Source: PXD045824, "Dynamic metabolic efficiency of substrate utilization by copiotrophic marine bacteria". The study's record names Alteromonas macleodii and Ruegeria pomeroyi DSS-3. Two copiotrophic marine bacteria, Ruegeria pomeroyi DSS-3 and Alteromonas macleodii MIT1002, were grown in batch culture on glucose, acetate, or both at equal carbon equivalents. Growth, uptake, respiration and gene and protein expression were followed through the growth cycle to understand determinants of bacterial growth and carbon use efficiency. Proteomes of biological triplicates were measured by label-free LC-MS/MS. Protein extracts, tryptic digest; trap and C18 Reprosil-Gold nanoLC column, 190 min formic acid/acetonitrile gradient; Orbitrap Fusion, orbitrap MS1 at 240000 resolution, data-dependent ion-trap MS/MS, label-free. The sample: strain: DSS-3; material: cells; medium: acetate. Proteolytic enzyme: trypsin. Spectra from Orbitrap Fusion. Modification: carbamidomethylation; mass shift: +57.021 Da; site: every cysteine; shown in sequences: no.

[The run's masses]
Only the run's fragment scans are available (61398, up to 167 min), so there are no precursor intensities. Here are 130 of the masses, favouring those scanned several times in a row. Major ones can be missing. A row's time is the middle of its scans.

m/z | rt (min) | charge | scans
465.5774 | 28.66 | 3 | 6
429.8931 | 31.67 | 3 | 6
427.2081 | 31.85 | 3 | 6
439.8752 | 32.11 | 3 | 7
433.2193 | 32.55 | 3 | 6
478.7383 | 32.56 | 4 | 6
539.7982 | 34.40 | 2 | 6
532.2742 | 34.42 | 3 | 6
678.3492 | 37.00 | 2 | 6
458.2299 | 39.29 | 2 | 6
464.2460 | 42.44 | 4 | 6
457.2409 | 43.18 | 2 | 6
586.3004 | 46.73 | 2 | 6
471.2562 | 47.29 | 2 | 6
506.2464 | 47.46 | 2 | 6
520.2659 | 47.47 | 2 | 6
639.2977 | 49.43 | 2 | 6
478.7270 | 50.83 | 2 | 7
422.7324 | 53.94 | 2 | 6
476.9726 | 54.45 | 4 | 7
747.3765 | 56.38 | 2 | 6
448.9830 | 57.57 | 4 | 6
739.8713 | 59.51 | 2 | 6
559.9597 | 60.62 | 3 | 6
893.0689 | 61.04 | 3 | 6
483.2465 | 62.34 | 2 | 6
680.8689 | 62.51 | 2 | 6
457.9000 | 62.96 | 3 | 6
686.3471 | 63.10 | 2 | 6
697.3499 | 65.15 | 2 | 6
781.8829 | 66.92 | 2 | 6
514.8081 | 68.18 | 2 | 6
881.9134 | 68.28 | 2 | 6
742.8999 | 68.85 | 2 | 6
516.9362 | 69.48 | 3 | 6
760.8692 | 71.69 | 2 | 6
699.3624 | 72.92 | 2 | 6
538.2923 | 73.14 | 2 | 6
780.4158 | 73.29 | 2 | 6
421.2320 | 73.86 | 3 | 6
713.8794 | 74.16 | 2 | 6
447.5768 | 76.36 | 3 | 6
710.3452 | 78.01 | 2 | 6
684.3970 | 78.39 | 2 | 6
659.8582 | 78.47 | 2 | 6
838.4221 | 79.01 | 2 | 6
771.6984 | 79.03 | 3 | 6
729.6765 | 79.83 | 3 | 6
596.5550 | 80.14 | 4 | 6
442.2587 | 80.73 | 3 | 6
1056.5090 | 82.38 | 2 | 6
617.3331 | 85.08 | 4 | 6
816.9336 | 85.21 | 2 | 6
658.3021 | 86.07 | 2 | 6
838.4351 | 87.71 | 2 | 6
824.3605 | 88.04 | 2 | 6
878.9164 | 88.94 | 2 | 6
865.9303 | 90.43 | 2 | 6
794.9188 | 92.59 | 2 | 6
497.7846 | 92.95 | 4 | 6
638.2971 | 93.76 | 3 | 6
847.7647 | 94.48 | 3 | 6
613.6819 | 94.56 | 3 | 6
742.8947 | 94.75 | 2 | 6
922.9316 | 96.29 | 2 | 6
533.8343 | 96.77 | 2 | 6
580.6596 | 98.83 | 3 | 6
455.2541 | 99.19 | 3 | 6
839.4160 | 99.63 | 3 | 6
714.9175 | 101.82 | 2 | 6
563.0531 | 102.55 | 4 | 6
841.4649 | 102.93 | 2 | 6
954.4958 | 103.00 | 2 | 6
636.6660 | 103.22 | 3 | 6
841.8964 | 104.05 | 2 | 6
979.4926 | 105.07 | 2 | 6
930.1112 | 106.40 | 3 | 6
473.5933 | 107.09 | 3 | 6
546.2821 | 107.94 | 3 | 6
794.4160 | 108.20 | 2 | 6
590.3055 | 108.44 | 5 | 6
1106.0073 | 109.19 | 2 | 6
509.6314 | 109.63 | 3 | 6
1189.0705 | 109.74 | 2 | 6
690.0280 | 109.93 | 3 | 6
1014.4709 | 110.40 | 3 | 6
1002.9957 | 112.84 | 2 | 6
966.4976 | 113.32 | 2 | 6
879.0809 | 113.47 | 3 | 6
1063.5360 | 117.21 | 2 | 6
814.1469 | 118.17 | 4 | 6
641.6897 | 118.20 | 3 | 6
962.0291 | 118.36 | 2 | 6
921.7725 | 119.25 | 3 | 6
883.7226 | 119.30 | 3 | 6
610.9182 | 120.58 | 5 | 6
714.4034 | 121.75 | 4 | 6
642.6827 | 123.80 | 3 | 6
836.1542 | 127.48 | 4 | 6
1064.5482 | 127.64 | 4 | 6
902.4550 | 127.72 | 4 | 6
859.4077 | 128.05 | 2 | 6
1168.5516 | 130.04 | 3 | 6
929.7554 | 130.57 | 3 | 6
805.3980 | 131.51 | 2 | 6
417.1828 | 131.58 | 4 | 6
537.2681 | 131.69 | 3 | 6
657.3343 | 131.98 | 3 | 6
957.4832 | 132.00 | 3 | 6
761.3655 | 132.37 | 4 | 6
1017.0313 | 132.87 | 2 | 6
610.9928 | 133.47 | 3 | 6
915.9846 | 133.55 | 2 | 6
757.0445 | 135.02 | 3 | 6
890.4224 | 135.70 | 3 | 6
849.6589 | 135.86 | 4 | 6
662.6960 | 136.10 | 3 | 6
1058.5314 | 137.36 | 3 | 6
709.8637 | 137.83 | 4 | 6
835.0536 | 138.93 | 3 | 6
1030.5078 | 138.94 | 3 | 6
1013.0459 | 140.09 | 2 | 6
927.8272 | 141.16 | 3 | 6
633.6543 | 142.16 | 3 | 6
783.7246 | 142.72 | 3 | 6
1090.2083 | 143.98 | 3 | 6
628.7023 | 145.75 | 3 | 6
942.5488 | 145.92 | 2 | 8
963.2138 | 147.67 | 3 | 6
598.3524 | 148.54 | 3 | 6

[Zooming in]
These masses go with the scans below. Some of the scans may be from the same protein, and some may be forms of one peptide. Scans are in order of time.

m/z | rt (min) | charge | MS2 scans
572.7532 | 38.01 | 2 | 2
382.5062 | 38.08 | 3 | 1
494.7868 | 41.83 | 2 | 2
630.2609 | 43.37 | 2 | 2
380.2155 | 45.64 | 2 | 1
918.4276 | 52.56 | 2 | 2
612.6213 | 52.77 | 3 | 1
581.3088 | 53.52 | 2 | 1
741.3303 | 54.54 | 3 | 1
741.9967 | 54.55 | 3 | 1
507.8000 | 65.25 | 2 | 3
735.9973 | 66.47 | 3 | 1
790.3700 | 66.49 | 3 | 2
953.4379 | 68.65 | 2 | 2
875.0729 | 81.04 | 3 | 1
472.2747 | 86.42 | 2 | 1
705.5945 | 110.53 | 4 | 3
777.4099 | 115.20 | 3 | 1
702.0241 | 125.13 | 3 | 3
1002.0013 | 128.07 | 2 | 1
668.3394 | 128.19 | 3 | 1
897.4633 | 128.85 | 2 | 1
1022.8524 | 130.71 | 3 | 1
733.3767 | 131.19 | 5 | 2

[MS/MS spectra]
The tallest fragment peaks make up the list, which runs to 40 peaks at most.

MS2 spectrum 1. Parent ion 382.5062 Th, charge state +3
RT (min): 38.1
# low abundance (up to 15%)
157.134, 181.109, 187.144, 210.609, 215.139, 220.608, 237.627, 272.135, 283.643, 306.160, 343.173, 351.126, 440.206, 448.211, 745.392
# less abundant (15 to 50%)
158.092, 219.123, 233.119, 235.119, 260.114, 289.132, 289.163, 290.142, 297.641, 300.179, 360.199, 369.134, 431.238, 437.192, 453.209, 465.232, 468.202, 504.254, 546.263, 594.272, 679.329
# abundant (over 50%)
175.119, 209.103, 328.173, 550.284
Peaks accounted for: y1+ at 175.119, y3+ at 289.163, y4+ at 360.199, y5+ at 431.238, y6+ at 546.263, b2+ at 209.103, b3+ at 369.134, b4+ at 468.202, y1-NH3+ at 158.092, y3-NH3+ at 272.135, y4-NH3+ at 343.173, b3-H2O+ at 351.126, a2+ at 181.109, a4+ at 440.206
Peptide: HACVMDAAGGR via the M+1 peak
How sure: high, 99%

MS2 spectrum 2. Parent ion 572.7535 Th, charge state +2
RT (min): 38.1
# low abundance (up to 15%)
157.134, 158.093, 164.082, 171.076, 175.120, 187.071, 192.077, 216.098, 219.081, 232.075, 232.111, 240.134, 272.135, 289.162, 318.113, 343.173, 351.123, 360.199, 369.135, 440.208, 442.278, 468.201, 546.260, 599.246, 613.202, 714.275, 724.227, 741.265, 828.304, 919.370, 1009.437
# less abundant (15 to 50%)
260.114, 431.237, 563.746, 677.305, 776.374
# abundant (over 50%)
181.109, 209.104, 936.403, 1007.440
Peaks accounted for: y1+ at 175.120, y3+ at 289.162, y4+ at 360.199, y5+ at 431.237, y6+ at 546.260, y7+ at 677.305, y8+ at 776.374, y9+ at 936.403, y10+ at 1007.440, b2+ at 209.104, b3+ at 369.135, b4+ at 468.201, b5+ at 599.246, b6+ at 714.275, y1-NH3+ at 158.093, y3-NH3+ at 272.135, y4-NH3+ at 343.173, y9-NH3+ at 919.370, b3-H2O+ at 351.123, a2+ at 181.109, a4+ at 440.208, precursor-H2O++ at 563.746, internal DA at 187.071, internal AC at 232.075, internal MDA at 318.113
Peptide: HACVMDAAGGR
How sure: high, 99%

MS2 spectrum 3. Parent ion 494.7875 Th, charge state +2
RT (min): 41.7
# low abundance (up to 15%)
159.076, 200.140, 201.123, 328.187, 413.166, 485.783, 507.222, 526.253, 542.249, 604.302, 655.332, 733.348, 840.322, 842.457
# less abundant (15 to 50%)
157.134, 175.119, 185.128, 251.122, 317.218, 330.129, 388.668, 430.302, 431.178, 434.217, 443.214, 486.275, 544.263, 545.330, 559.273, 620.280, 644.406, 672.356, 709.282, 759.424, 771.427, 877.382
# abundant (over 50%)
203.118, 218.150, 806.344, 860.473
Peaks accounted for: y2+ at 218.150, y3+ at 317.218, y4+ at 430.302, y5+ at 545.330, y7+ at 759.424, y8+ at 860.473, b5+ at 559.273, b6+ at 672.356, b7+ at 771.427, b8+ at 842.457, y2-H2O+ at 200.140, y2-NH3+ at 201.123, b5-NH3+ at 542.249, b6-NH3+ at 655.332, precursor-H2O++ at 485.783, precursor-NH3++ at 486.275, internal VDI at 328.187, internal DVD at 330.129, internal TDVD at 431.178, internal DVDI at 443.214
Peptide: KTDVDIVAK
How sure: high, 99%
Likely also present: LAGEGEAGMR [z=2] - y1+ at 175.119, b2+ at 185.128, y4+ at 434.217, y6+ at 620.280, y8+ at 806.344, y9+ at 877.382

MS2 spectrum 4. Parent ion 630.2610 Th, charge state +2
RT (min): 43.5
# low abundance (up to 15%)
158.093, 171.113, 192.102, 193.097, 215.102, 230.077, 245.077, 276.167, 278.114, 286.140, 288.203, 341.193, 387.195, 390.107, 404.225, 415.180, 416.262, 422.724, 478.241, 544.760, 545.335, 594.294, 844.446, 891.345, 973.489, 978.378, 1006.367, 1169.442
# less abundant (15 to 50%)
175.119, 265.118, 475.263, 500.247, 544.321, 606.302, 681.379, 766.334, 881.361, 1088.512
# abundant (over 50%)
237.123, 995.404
Peaks accounted for: y1+ at 175.119, y2+ at 276.167, y3+ at 404.225, y4+ at 475.263, y5+ at 606.302, y6+ at 766.334, y7+ at 881.361, y8+ at 995.404, b2+ at 265.118, y1-NH3+ at 158.093, y3-NH3+ at 387.195, y8-NH3+ at 978.378, a2+ at 237.123, internal ND at 230.077, internal YN at 278.114, internal NDC at 390.107
Peptide: TYNDCMAQTR
How sure: high, 99%
Likely also present: AVDEYHQQLR [z=2] - b2+ at 171.113, b3+ at 286.140, y2+ at 288.203, b4+ at 415.180, y3+ at 416.262, y4+ at 544.321, y5+ at 681.379, y6+ at 844.446, y7+ at 973.489, y8+ at 1088.512

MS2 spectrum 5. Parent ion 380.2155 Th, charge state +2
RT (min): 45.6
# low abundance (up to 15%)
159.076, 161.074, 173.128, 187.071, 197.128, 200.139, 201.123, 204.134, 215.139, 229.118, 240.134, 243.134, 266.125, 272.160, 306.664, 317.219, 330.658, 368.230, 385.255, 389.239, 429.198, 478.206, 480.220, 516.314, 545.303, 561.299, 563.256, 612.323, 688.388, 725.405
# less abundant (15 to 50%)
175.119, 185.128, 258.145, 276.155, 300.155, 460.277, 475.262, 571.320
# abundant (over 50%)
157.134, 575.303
Peaks accounted for: y2+ at 276.155, y3+ at 389.239, y4+ at 460.277, y5+ at 575.303, y6+ at 688.388, b2+ at 185.128, b3+ at 300.155, y2-H2O+ at 258.145, a2+ at 157.134, a3+ at 272.160, internal DA-CO at 159.076, internal DA at 187.071, internal LD-CO at 201.123, internal IE-CO at 215.139, internal LD at 229.118, internal IE at 243.134, internal DAIE at 429.198
Peptide: ALDAIEK
How sure: medium, 65%
Runners-up: ALDALEK (very low, 30%)

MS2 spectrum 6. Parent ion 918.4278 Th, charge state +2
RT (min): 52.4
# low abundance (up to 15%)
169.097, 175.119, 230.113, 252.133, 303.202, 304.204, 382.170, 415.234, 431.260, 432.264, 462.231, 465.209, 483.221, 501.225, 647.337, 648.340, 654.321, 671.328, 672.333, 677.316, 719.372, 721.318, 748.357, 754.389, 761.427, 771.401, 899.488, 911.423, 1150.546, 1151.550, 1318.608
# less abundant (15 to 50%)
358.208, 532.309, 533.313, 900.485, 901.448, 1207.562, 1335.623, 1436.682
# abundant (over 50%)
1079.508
Peaks accounted for: y1+ at 175.119, y4+ at 462.231, y7+ at 677.316, y8+ at 748.357, y9+ at 911.423, y11+ at 1079.508, y12+ at 1150.546, y13+ at 1207.562, y14+ at 1335.623, y15+ at 1436.682, b6+ at 501.225, y14-NH3+ at 1318.608, b5-H2O+ at 382.170, b6-H2O+ at 483.221, internal PA at 169.097, internal TQ at 230.113, y12+ isotope at 1151.550
Peptide: SSGPATQGAPAYAGSAASER
How sure: high, 99%

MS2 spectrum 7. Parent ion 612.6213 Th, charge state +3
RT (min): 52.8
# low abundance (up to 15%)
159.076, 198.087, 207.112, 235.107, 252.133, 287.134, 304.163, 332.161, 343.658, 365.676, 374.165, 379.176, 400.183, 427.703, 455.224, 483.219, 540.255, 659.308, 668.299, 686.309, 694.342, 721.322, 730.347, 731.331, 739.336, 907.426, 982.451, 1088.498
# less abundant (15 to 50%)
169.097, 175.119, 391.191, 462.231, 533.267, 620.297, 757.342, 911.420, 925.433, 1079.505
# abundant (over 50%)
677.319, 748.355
The same neutral mass as scan 6, in a different charge state and at about the same time. The peaks in common include that scan's y1+, y4+, y7+, y8+, y9+ and y11+.
Peaks accounted for: y1+ at 175.119, y2+ at 304.163, y3+ at 391.191, y4+ at 462.231, y5+ at 533.267, y6+ at 620.297, y7+ at 677.319, y8+ at 748.355, y9+ at 911.420, y10+ at 982.451, y11+ at 1079.505, y11++ at 540.255, b5+ at 400.183, b8+ at 686.309, b9+ at 757.342, b11+ at 925.433, b12+ at 1088.498, y2-NH3+ at 287.134, y3-NH3+ at 374.165, y7-H2O+ at 659.308, y8-H2O+ at 730.347, y8-NH3+ at 731.331, y8-H2O++ at 365.676, b6-H2O+ at 483.219, b8-H2O+ at 668.299, b9-H2O+ at 739.336, b11-H2O+ at 907.426, internal SA at 159.076, internal PA at 169.097, internal AY-CO at 207.112, internal AY at 235.107, internal PAY at 332.161, internal PATQG at 455.224
Peptide: SSGPATQGAPAYAGSAASER
How sure: high, 99%

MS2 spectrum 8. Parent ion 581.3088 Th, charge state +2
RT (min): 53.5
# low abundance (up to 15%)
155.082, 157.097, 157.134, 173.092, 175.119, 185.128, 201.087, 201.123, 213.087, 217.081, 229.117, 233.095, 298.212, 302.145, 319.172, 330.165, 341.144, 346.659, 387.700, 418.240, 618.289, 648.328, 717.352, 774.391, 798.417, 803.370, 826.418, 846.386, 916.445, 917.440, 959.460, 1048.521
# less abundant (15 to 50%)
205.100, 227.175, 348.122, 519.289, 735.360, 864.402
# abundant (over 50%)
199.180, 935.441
Peaks accounted for: y1+ at 175.119, y3+ at 319.172, y4+ at 418.240, y5+ at 519.289, y6+ at 648.328, y7+ at 735.360, y8+ at 864.402, y9+ at 935.441, y10+ at 1048.521, b2+ at 227.175, b3+ at 298.212, y3-NH3+ at 302.145, y7-H2O+ at 717.352, y8-H2O+ at 846.386, y9-H2O+ at 917.440, a2+ at 199.180, internal LA-CO at 157.134, internal AE-CO at 173.092, internal LA at 185.128, internal AE at 201.087, internal TV at 201.123, internal ES at 217.081, internal ETV at 330.165
Peptide: LLAESETVSGR
How sure: high, 99%

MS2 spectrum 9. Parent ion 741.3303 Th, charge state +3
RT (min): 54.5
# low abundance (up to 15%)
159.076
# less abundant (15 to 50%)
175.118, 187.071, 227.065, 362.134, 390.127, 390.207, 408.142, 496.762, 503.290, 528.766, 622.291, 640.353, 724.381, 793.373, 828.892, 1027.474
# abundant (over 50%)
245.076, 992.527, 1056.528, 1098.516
Peaks accounted for: y1+ at 175.118, y3+ at 390.207, y4+ at 503.290, y5+ at 640.353, y9+ at 1056.528, y9++ at 528.766, y16++ at 793.373, y17++ at 828.892, b2+ at 245.076, b3+ at 408.142, y9-CH4SO+ at 992.527, b2-H2O+ at 227.065, b3-H2O+ at 390.127, internal AS at 159.076, internal GE at 187.071
Peptide: EDYASAGGTGAGEPTM(+15.99)AHLSQR
How sure: fairly high, 90%

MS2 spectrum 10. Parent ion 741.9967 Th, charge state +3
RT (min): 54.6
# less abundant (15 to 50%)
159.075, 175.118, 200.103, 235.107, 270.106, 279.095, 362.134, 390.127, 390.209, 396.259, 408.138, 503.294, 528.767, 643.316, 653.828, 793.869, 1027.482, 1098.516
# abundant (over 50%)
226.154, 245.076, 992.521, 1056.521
Peaks accounted for: y1+ at 175.118, y3+ at 390.209, y4+ at 503.294, y9+ at 1056.521, y9++ at 528.767, b2+ at 245.076, b3+ at 408.138, y9-CH4SO+ at 992.521, b3-H2O+ at 390.127, internal AS at 159.075, internal YA at 235.107, internal DY at 279.095
Peptide: EDYASAGGTGAGEPTM(+15.99)AHLSQR via the M+2 peak
How sure: fairly high, 90%

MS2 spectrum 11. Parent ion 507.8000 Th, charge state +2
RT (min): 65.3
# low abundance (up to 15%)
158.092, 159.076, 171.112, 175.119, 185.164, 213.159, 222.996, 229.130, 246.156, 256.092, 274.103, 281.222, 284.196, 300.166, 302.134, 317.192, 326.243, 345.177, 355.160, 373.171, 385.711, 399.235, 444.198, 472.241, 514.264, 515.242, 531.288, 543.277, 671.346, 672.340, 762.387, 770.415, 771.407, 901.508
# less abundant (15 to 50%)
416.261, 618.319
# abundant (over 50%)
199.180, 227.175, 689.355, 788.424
Peaks accounted for: y1+ at 175.119, y2+ at 246.156, y3+ at 317.192, y4+ at 416.261, y5+ at 531.288, y6+ at 618.319, y7+ at 689.355, y8+ at 788.424, y9+ at 901.508, b2+ at 227.175, b3+ at 326.243, y1-NH3+ at 158.092, y2-NH3+ at 229.130, y3-NH3+ at 300.166, y4-NH3+ at 399.235, y5-NH3+ at 514.264, y7-H2O+ at 671.346, y8-H2O+ at 770.415, y8-H2O++ at 385.711, a2+ at 199.180, internal AS at 159.076, internal VA at 171.112, internal LV-CO at 185.164, internal LV at 213.159, internal ASD-H2O at 256.092, internal ASD at 274.103, internal LVA at 284.196, internal SDV at 302.134, internal VASD at 373.171
Peptide: LLVASDVAAR
How sure: high, 99%

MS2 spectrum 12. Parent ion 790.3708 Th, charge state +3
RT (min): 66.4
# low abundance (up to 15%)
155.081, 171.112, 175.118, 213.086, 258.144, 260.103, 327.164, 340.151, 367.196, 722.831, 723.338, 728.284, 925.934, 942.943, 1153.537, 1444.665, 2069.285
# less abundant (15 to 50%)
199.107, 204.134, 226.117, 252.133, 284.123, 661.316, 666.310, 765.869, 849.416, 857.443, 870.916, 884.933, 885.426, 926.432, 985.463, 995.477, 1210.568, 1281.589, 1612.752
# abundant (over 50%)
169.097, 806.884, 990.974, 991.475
Relative to scan 7, the neutral mass is about 533.25 Da heavier. Moved by the same mass: that scan's y4+ to 995.477 (y8+ here), y6+ to 1153.537 (y10+ here), y7+ to 1210.568 (y11+ here), y8+ to 1281.589 (y12+ here), y9+ to 1444.665 (y13+ here).
Peaks accounted for: y8+ at 995.477, y10+ at 1153.537, y11+ at 1210.568, y12+ at 1281.589, y13+ at 1444.665, y13++ at 722.831, y15+ at 1612.752, y15++ at 806.884, y17++ at 870.916, y19++ at 985.463, y2-H2O+ at 258.144, y18-H2O++ at 925.934, y18-NH3++ at 926.432, internal GPA at 226.117, internal GPAT at 327.164, y13++ isotope at 723.338
Peptide: SSGPATQGAPAYAGSAASERFEEK
How sure: fairly high, 90%

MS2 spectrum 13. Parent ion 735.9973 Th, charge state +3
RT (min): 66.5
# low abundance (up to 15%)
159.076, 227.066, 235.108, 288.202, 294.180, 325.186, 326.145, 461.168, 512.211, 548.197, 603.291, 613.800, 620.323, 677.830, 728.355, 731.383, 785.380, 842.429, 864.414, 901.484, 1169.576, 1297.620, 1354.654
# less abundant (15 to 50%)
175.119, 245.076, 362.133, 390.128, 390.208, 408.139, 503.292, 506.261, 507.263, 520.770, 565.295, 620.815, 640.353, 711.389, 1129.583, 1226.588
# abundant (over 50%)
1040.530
Against scan 9, the neutral mass is about 16.00 Da lighter. Shared peaks include that scan's b2+, b3+, y1+, y3+, y4+ and y5+. Moved by the same mass, divided by the ion's charge: scan 9's y9+ to 1040.530, y9++ to 520.770, y16++ to 785.380.
Peaks accounted for: y1+ at 175.119, y3+ at 390.208, y4+ at 503.292, y5+ at 640.353, y6+ at 711.389, y7+ at 842.429, y9+ at 1040.530, y9++ at 520.770, y10+ at 1169.576, y11+ at 1226.588, y11++ at 613.800, y12+ at 1297.620, y13+ at 1354.654, y13++ at 677.830, y14++ at 728.355, y16++ at 785.380, y18++ at 864.414, b2+ at 245.076, b3+ at 408.139, b2-H2O+ at 227.066, b3-H2O+ at 390.128, b4-H2O+ at 461.168, b5-H2O+ at 548.197, internal AS at 159.076, internal YA at 235.108
Peptide: EDYASAGGTGAGEPTMAHLSQR
How sure: high, 99%

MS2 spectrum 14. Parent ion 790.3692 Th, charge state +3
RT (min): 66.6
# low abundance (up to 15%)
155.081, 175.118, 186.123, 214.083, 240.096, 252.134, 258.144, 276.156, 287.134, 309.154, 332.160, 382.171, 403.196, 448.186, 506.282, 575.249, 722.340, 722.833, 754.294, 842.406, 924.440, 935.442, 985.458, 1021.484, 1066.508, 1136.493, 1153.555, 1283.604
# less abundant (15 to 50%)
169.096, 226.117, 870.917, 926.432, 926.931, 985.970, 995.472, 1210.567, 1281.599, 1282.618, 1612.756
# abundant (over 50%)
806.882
Same precursor as scan 12 and at about the same time. Shared peaks include scan 12's y10+, y11+, y12+, y13++, y15+, y15++, y17++ and y19++.
Peaks accounted for: y2+ at 276.156, y7+ at 924.440, y8+ at 995.472, y9+ at 1066.508, y10+ at 1153.555, y11+ at 1210.567, y12+ at 1281.599, y13++ at 722.833, y15+ at 1612.756, y15++ at 806.882, y16++ at 842.406, y17++ at 870.917, y19++ at 985.458, y2-H2O+ at 258.144, y18-NH3++ at 926.432, b3-H2O+ at 214.083, b5-H2O+ at 382.171, internal GP at 155.081, internal PA at 169.096, internal GPA at 226.117, internal TQG at 287.134, internal PAY at 332.160, internal APAY at 403.196, y18-NH3++ isotope at 926.931
Peptide: SSGPATQGAPAYAGSAASERFEEK
How sure: high, 99%

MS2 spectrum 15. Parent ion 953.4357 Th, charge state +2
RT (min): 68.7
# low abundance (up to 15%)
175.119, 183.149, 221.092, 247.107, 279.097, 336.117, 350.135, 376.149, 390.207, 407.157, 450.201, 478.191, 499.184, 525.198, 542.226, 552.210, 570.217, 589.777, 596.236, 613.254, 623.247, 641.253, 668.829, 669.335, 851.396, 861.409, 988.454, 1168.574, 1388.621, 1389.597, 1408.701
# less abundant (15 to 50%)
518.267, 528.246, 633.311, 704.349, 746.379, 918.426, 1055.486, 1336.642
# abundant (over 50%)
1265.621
Peaks accounted for: y1+ at 175.119, y3+ at 390.207, y4+ at 518.267, y6+ at 746.379, y7+ at 861.409, y8+ at 918.426, y9+ at 1055.486, y9++ at 528.246, y10+ at 1168.574, y11+ at 1265.621, y11++ at 633.311, y12+ at 1336.642, y12++ at 668.829, y13++ at 704.349, b2+ at 221.092, b4+ at 499.184, b5+ at 570.217, b6+ at 641.253, b8+ at 851.396, b9+ at 988.454, b13+ at 1388.621, b5-H2O+ at 552.210, b6-H2O+ at 623.247, a5+ at 542.226, internal YD at 279.097, internal GYD at 336.117, internal YDA at 350.135, internal GYDA at 407.157, y12++ isotope at 669.335
Peptide: YGYDAAPIHGDLDQSQR
How sure: high, 99%

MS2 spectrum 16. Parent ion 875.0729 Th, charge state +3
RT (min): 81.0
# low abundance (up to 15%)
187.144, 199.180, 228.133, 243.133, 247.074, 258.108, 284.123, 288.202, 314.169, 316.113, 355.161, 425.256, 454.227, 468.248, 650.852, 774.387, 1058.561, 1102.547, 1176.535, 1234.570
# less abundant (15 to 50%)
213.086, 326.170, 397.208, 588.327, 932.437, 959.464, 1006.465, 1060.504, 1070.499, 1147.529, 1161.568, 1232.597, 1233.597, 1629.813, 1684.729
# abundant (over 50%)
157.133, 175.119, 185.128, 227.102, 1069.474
Peaks accounted for: y1+ at 175.119, y2+ at 288.202, y3+ at 425.256, y4+ at 588.327, y6+ at 774.387, y8+ at 959.464, y9+ at 1060.504, y10+ at 1161.568, y11+ at 1232.597, y14+ at 1684.729, y18++ at 1069.474, b2+ at 185.128, b3+ at 314.169, b4-H2O+ at 397.208, b5-H2O+ at 468.248, a2+ at 157.133, internal PE at 227.102, internal VQ at 228.133, internal IE at 243.133, internal QE at 258.108, internal PEV at 326.170, internal PEVQ at 454.227, y11+ isotope at 1233.597
Peptide: AIETAPEVQECYATTGQADYHLR
How sure: high, 99%

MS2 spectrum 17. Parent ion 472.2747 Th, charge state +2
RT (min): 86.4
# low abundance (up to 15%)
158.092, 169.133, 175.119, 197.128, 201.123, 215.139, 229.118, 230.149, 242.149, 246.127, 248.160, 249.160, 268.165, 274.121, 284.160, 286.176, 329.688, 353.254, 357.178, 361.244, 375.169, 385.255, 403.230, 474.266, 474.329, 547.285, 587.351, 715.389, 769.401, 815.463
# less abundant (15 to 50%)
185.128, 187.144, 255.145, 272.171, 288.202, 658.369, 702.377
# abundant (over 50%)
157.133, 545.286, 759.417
Peaks accounted for: y1+ at 175.119, y2+ at 272.171, y3+ at 385.255, y4+ at 545.286, y5+ at 658.369, y5++ at 329.688, y6+ at 759.417, b2+ at 185.128, b3+ at 286.176, y1-NH3+ at 158.092, y2-NH3+ at 255.145, b3-H2O+ at 268.165, a2+ at 157.133, internal IT-CO at 187.144, internal IT-H2O at 197.128, internal IT at 215.139, internal LC-CO at 246.127, internal LC at 274.121, internal TLC at 375.169
Peptide: AITLCIPR
How sure: high, 99%
Likely also present: GALDLADIR [z=2] - b3+ at 242.149, y2+ at 288.202, b4+ at 357.178, y3+ at 403.230, y4+ at 474.266, y5+ at 587.351, y6+ at 702.377, y7+ at 815.463

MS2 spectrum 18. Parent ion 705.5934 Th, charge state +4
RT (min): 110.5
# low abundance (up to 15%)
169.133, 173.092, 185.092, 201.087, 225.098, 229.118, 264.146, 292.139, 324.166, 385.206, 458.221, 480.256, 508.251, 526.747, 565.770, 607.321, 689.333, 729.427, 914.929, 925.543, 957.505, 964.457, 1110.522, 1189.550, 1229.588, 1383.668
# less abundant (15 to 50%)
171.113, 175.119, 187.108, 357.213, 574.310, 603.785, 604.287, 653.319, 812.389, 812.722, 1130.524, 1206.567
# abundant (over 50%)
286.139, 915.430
Peaks accounted for: y1+ at 175.119, y4+ at 574.310, y5+ at 689.333, y7+ at 915.430, y7++ at 458.221, y8++ at 526.747, y10+ at 1206.567, y10++ at 603.785, y11++ at 653.319, y15++ at 914.929, y16++ at 964.457, y21+++ at 812.389, b2+ at 171.113, b3+ at 286.139, b4+ at 385.206, a4+ at 357.213, internal PS at 185.092, internal SV at 187.108, internal SH at 225.098, internal LD at 229.118, internal PGH at 292.139, internal VSH at 324.166, internal PSVSH at 508.251, internal PSVSHV at 607.321, y10++ isotope at 604.287, y21+++ isotope at 812.722
Peptide: GLDVPSVSHVFNFDVPGHPEDYVHR
How sure: high, 99%

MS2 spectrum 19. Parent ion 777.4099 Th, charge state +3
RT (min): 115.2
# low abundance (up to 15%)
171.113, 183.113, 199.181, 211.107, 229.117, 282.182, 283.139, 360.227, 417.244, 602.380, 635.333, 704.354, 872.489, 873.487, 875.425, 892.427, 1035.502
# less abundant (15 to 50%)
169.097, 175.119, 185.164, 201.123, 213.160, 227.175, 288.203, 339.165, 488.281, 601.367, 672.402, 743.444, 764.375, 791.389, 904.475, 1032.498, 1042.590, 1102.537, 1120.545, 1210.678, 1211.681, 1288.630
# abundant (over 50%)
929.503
Peaks accounted for: y1+ at 175.119, y2+ at 288.203, y3+ at 417.244, y4+ at 488.281, y5+ at 601.367, y6+ at 672.402, y7+ at 743.444, y8+ at 872.489, y9+ at 929.503, y10+ at 1042.590, y12+ at 1210.678, b2+ at 229.117, b8+ at 892.427, b10+ at 1120.545, b12+ at 1288.630, b2-H2O+ at 211.107, b3-H2O+ at 339.165, b10-H2O+ at 1102.537, a2+ at 201.123, internal PA at 169.097, internal LG at 171.113, internal PAL at 282.182, internal QPG at 283.139, internal PGHLMV at 635.333, y8+ isotope at 873.487, y12+ isotope at 1211.681
Peptide: EVQPGHLMVEPALGEAAIAELR
How sure: high, 99%
Likely also present: LVFLANPANPTGTMISEAEVTR [z=3] - b2+ at 213.160, b3+ at 360.227, y6+ at 704.354, y7+ at 791.389, y8+ at 904.475

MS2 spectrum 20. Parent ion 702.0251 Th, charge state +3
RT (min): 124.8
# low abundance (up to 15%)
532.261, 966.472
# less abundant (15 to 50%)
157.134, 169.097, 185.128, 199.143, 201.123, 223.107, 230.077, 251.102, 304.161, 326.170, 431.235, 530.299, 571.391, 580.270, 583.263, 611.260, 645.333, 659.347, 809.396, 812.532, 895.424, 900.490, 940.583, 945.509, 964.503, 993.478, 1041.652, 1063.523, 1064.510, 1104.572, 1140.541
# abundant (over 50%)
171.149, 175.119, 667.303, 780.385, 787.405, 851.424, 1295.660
Peaks accounted for: y1+ at 175.119, y2+ at 304.161, y4+ at 580.270, y5+ at 667.303, y6+ at 780.385, y7+ at 851.424, y8+ at 964.503, y11+ at 1295.660, b2+ at 199.143, b8+ at 809.396, b10+ at 993.478, b11+ at 1140.541, a2+ at 171.149, internal IA-CO at 157.134, internal IA at 185.128, internal LS at 201.123
Peptide: VVGMGDHLPSFIALSFEER
How sure: high, 99%

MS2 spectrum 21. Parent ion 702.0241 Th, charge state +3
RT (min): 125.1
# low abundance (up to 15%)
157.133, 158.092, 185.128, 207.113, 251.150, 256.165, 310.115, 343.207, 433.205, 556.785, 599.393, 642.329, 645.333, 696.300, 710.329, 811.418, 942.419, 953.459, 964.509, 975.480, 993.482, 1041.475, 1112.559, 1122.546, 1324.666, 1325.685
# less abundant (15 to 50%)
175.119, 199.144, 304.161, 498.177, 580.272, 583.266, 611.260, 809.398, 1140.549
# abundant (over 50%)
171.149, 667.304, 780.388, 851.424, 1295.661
The same precursor as scan 20 and at about the same time. The peaks in common include that scan's y1+, y2+, y4+, y5+, y6+, y7+, y8+ and y11+.
Peaks accounted for: y1+ at 175.119, y2+ at 304.161, y3+ at 433.205, y4+ at 580.272, y5+ at 667.304, y6+ at 780.388, y7+ at 851.424, y8+ at 964.509, y11+ at 1295.661, y17++ at 953.459, b2+ at 199.144, b3+ at 256.165, b8+ at 809.398, b10+ at 993.482, b11+ at 1140.549, b13+ at 1324.666, y1-NH3+ at 158.092, b10-H2O+ at 975.480, b11-H2O+ at 1122.546, a2+ at 171.149, a11+ at 1112.559, internal IA-CO at 157.133, internal IA at 185.128, internal HL at 251.150, internal GDH at 310.115
Peptide: VVGMGDHLPSFIALSFEER
How sure: high, 99%

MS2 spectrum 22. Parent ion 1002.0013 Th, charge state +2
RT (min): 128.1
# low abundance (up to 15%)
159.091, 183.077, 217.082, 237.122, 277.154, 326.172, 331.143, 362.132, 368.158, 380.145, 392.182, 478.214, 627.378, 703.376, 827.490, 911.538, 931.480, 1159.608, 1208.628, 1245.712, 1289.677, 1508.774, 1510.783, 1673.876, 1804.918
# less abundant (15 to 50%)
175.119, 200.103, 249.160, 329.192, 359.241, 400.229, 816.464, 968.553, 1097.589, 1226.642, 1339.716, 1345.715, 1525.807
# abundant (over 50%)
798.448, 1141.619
Peaks accounted for: y1+ at 175.119, y3+ at 329.192, y4+ at 400.229, y8+ at 798.448, y9+ at 911.538, y10+ at 968.553, y11+ at 1097.589, y12+ at 1226.642, y13+ at 1339.716, y14+ at 1525.807, b2+ at 200.103, b3+ at 331.143, b4+ at 478.214, y12-H2O+ at 1208.628, y14-NH3+ at 1508.774, b2-NH3+ at 183.077, immonium W at 159.091
Peptide: AQMFWLEEGLPTSLAPGR
How sure: high, 99%
Likely also present: LYDTYGFPLDLTQDALR [z=2] - b2+ at 277.154, y3+ at 359.241, b3+ at 392.182, y6+ at 703.376, y8+ at 931.480, y10+ at 1141.619, y12+ at 1345.715

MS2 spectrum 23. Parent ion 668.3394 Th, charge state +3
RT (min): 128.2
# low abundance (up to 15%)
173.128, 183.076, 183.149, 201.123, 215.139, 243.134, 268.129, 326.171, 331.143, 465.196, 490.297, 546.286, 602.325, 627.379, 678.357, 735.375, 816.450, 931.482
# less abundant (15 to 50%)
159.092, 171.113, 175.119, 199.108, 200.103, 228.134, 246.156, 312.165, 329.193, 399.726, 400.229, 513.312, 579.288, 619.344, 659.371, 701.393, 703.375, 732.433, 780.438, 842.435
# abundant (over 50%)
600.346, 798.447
The same neutral mass as scan 22, in a different charge state and at about the same time. Shared peaks include that scan's b2+, b3+, y1+, y3+, y4+ and y8+.
Peaks accounted for: y1+ at 175.119, y3+ at 329.193, y4+ at 400.229, y5+ at 513.312, y6+ at 600.346, y7+ at 701.393, y8+ at 798.447, y8++ at 399.726, b2+ at 200.103, b3+ at 331.143, y3-NH3+ at 312.165, y8-H2O+ at 780.438, b2-NH3+ at 183.076, internal GL at 171.113, internal SL-CO at 173.128, internal PT at 199.108, internal SL at 201.123, internal LE-CO at 215.139, internal LE at 243.134, internal MFW at 465.196, immonium W at 159.092
Peptide: AQMFWLEEGLPTSLAPGR
How sure: high, 99%

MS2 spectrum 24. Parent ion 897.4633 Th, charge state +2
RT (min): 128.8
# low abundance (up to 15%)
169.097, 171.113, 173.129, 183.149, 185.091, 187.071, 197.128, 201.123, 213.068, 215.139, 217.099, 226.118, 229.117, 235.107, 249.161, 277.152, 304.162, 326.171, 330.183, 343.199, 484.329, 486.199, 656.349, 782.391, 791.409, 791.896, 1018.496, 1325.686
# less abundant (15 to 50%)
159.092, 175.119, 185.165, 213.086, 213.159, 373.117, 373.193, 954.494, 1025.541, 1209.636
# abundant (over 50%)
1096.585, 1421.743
Peaks accounted for: y1+ at 175.119, y2+ at 304.162, y7+ at 954.494, y8+ at 1025.541, y9+ at 1096.585, y12+ at 1421.743, b2+ at 213.159, b3+ at 373.193, y13-H2O++ at 782.391, a2+ at 185.165, internal PD-CO at 185.091, internal DL-CO at 201.123, internal PD at 213.086, internal DL at 229.117, internal AY at 235.107, internal PDL at 326.171, internal CPD at 373.117, internal LCPD at 486.199
Peptide: VLCPDLAAYNIFLER
How sure: high, 99%

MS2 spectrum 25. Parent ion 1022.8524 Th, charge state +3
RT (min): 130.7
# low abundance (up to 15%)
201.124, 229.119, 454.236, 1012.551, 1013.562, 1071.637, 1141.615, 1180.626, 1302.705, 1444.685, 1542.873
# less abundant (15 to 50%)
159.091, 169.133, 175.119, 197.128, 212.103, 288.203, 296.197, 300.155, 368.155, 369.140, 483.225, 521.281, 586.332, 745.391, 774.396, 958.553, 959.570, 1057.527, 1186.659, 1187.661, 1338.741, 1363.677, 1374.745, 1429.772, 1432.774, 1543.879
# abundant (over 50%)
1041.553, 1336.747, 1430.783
Peaks accounted for: y1+ at 175.119, y5+ at 586.332, y7+ at 774.396, y10+ at 1041.553, y10++ at 521.281, y13+ at 1336.747, b14+ at 1444.685, internal PVV at 296.197, immonium W at 159.091
Peptide: WGNMVSATPSGGWLQSAPVVPGLGMPLNSR
How sure: low, 60%

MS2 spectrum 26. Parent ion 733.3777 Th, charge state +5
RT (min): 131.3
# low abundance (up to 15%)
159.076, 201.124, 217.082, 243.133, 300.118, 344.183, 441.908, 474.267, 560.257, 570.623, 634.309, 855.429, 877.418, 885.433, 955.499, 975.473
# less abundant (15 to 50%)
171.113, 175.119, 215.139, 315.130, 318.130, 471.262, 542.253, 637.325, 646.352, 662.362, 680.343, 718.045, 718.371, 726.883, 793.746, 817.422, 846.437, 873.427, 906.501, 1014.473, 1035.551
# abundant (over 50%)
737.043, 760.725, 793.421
Peaks accounted for: none
Peptide: unidentified

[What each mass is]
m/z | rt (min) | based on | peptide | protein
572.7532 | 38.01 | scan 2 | HACVMDAAGGR | Gamma-glutamyltranspeptidase, putative (Q5LV36)
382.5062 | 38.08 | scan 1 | HACVMDAAGGR via the M+1 peak | Gamma-glutamyltranspeptidase, putative (Q5LV36)
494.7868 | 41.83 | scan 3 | KTDVDIVAK | rhlE
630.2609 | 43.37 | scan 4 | TYNDCMAQTR | Uncharacterized protein (Q5LRF0)
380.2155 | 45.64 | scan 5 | ALDAIEK (I or L uncertain) | rhlE
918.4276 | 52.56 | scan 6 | SSGPATQGAPAYAGSAASER | Uncharacterized protein (Q5LRF0)
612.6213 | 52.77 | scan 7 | SSGPATQGAPAYAGSAASER | Uncharacterized protein (Q5LRF0)
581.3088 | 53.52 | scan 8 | LLAESETVSGR | Gamma-glutamyltranspeptidase, putative (Q5LV36)
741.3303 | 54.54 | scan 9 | EDYASAGGTGAGEPTM(+15.99)AHLSQR | Gamma-glutamyltranspeptidase, putative (Q5LV36)
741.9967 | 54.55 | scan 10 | EDYASAGGTGAGEPTM(+15.99)AHLSQR via the M+2 peak | Gamma-glutamyltranspeptidase, putative (Q5LV36)
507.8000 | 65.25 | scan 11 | LLVASDVAAR | rhlE
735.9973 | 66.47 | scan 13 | EDYASAGGTGAGEPTMAHLSQR | Gamma-glutamyltranspeptidase, putative (Q5LV36)
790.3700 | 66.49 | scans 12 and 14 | SSGPATQGAPAYAGSAASERFEEK | Uncharacterized protein (Q5LRF0)
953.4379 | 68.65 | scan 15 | YGYDAAPIHGDLDQSQR | rhlE
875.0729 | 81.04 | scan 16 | AIETAPEVQECYATTGQADYHLR | Transcriptional regulator, AsnC family (Q5LVX6)
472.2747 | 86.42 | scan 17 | AITLCIPR | rhlE
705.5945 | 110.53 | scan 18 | GLDVPSVSHVFNFDVPGHPEDYVHR | rhlE
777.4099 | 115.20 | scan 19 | EVQPGHLMVEPALGEAAIAELR | Gamma-glutamyltranspeptidase, putative (Q5LV36)
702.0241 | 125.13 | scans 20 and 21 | VVGMGDHLPSFIALSFEER | rhlE
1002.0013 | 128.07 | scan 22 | AQMFWLEEGLPTSLAPGR | Gamma-glutamyltranspeptidase, putative (Q5LV36)
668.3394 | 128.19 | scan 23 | AQMFWLEEGLPTSLAPGR | Gamma-glutamyltranspeptidase, putative (Q5LV36)
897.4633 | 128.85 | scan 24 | VLCPDLAAYNIFLER | Transcriptional regulator, AsnC family (Q5LVX6)
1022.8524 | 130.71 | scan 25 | WGNMVSATPSGGWLQSAPVVPGLGMPLNSR (uncertain) | Gamma-glutamyltranspeptidase, putative (Q5LV36), if the peptide is right
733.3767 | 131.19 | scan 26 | unknown | -

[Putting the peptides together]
- Scans 1, 2, 8, 9, 10, 13, 19, 22 and 23: 5 peptides of Gamma-glutamyltranspeptidase, putative (SPO0866, Q5LV36). These scans cover residues 197-207, 233-243, 381-402, 445-462 and 531-552 of its 596 residues. Scan 25 may belong here too.
- Scans 3, 5, 11, 15, 17, 18, 20 and 21: 7 peptides of DEAD-box ATP-dependent RNA helicase RhpA (rhlE, Q5LTH1). These scans cover residues 262-270, 275-291, 305-339, 352-359, 363-369 and 450-468 of its 471 residues.
- Scans 4, 6, 7, 12 and 14: 3 peptides of Uncharacterized protein (SPO2180, Q5LRF0). These scans cover residues 60-83 and 92-101 of its 101 residues.
- Scans 16 and 24: 2 peptides of Transcriptional regulator, AsnC family (SPO0569, Q5LVX6). These scans cover residues 87-124 of its 152 residues.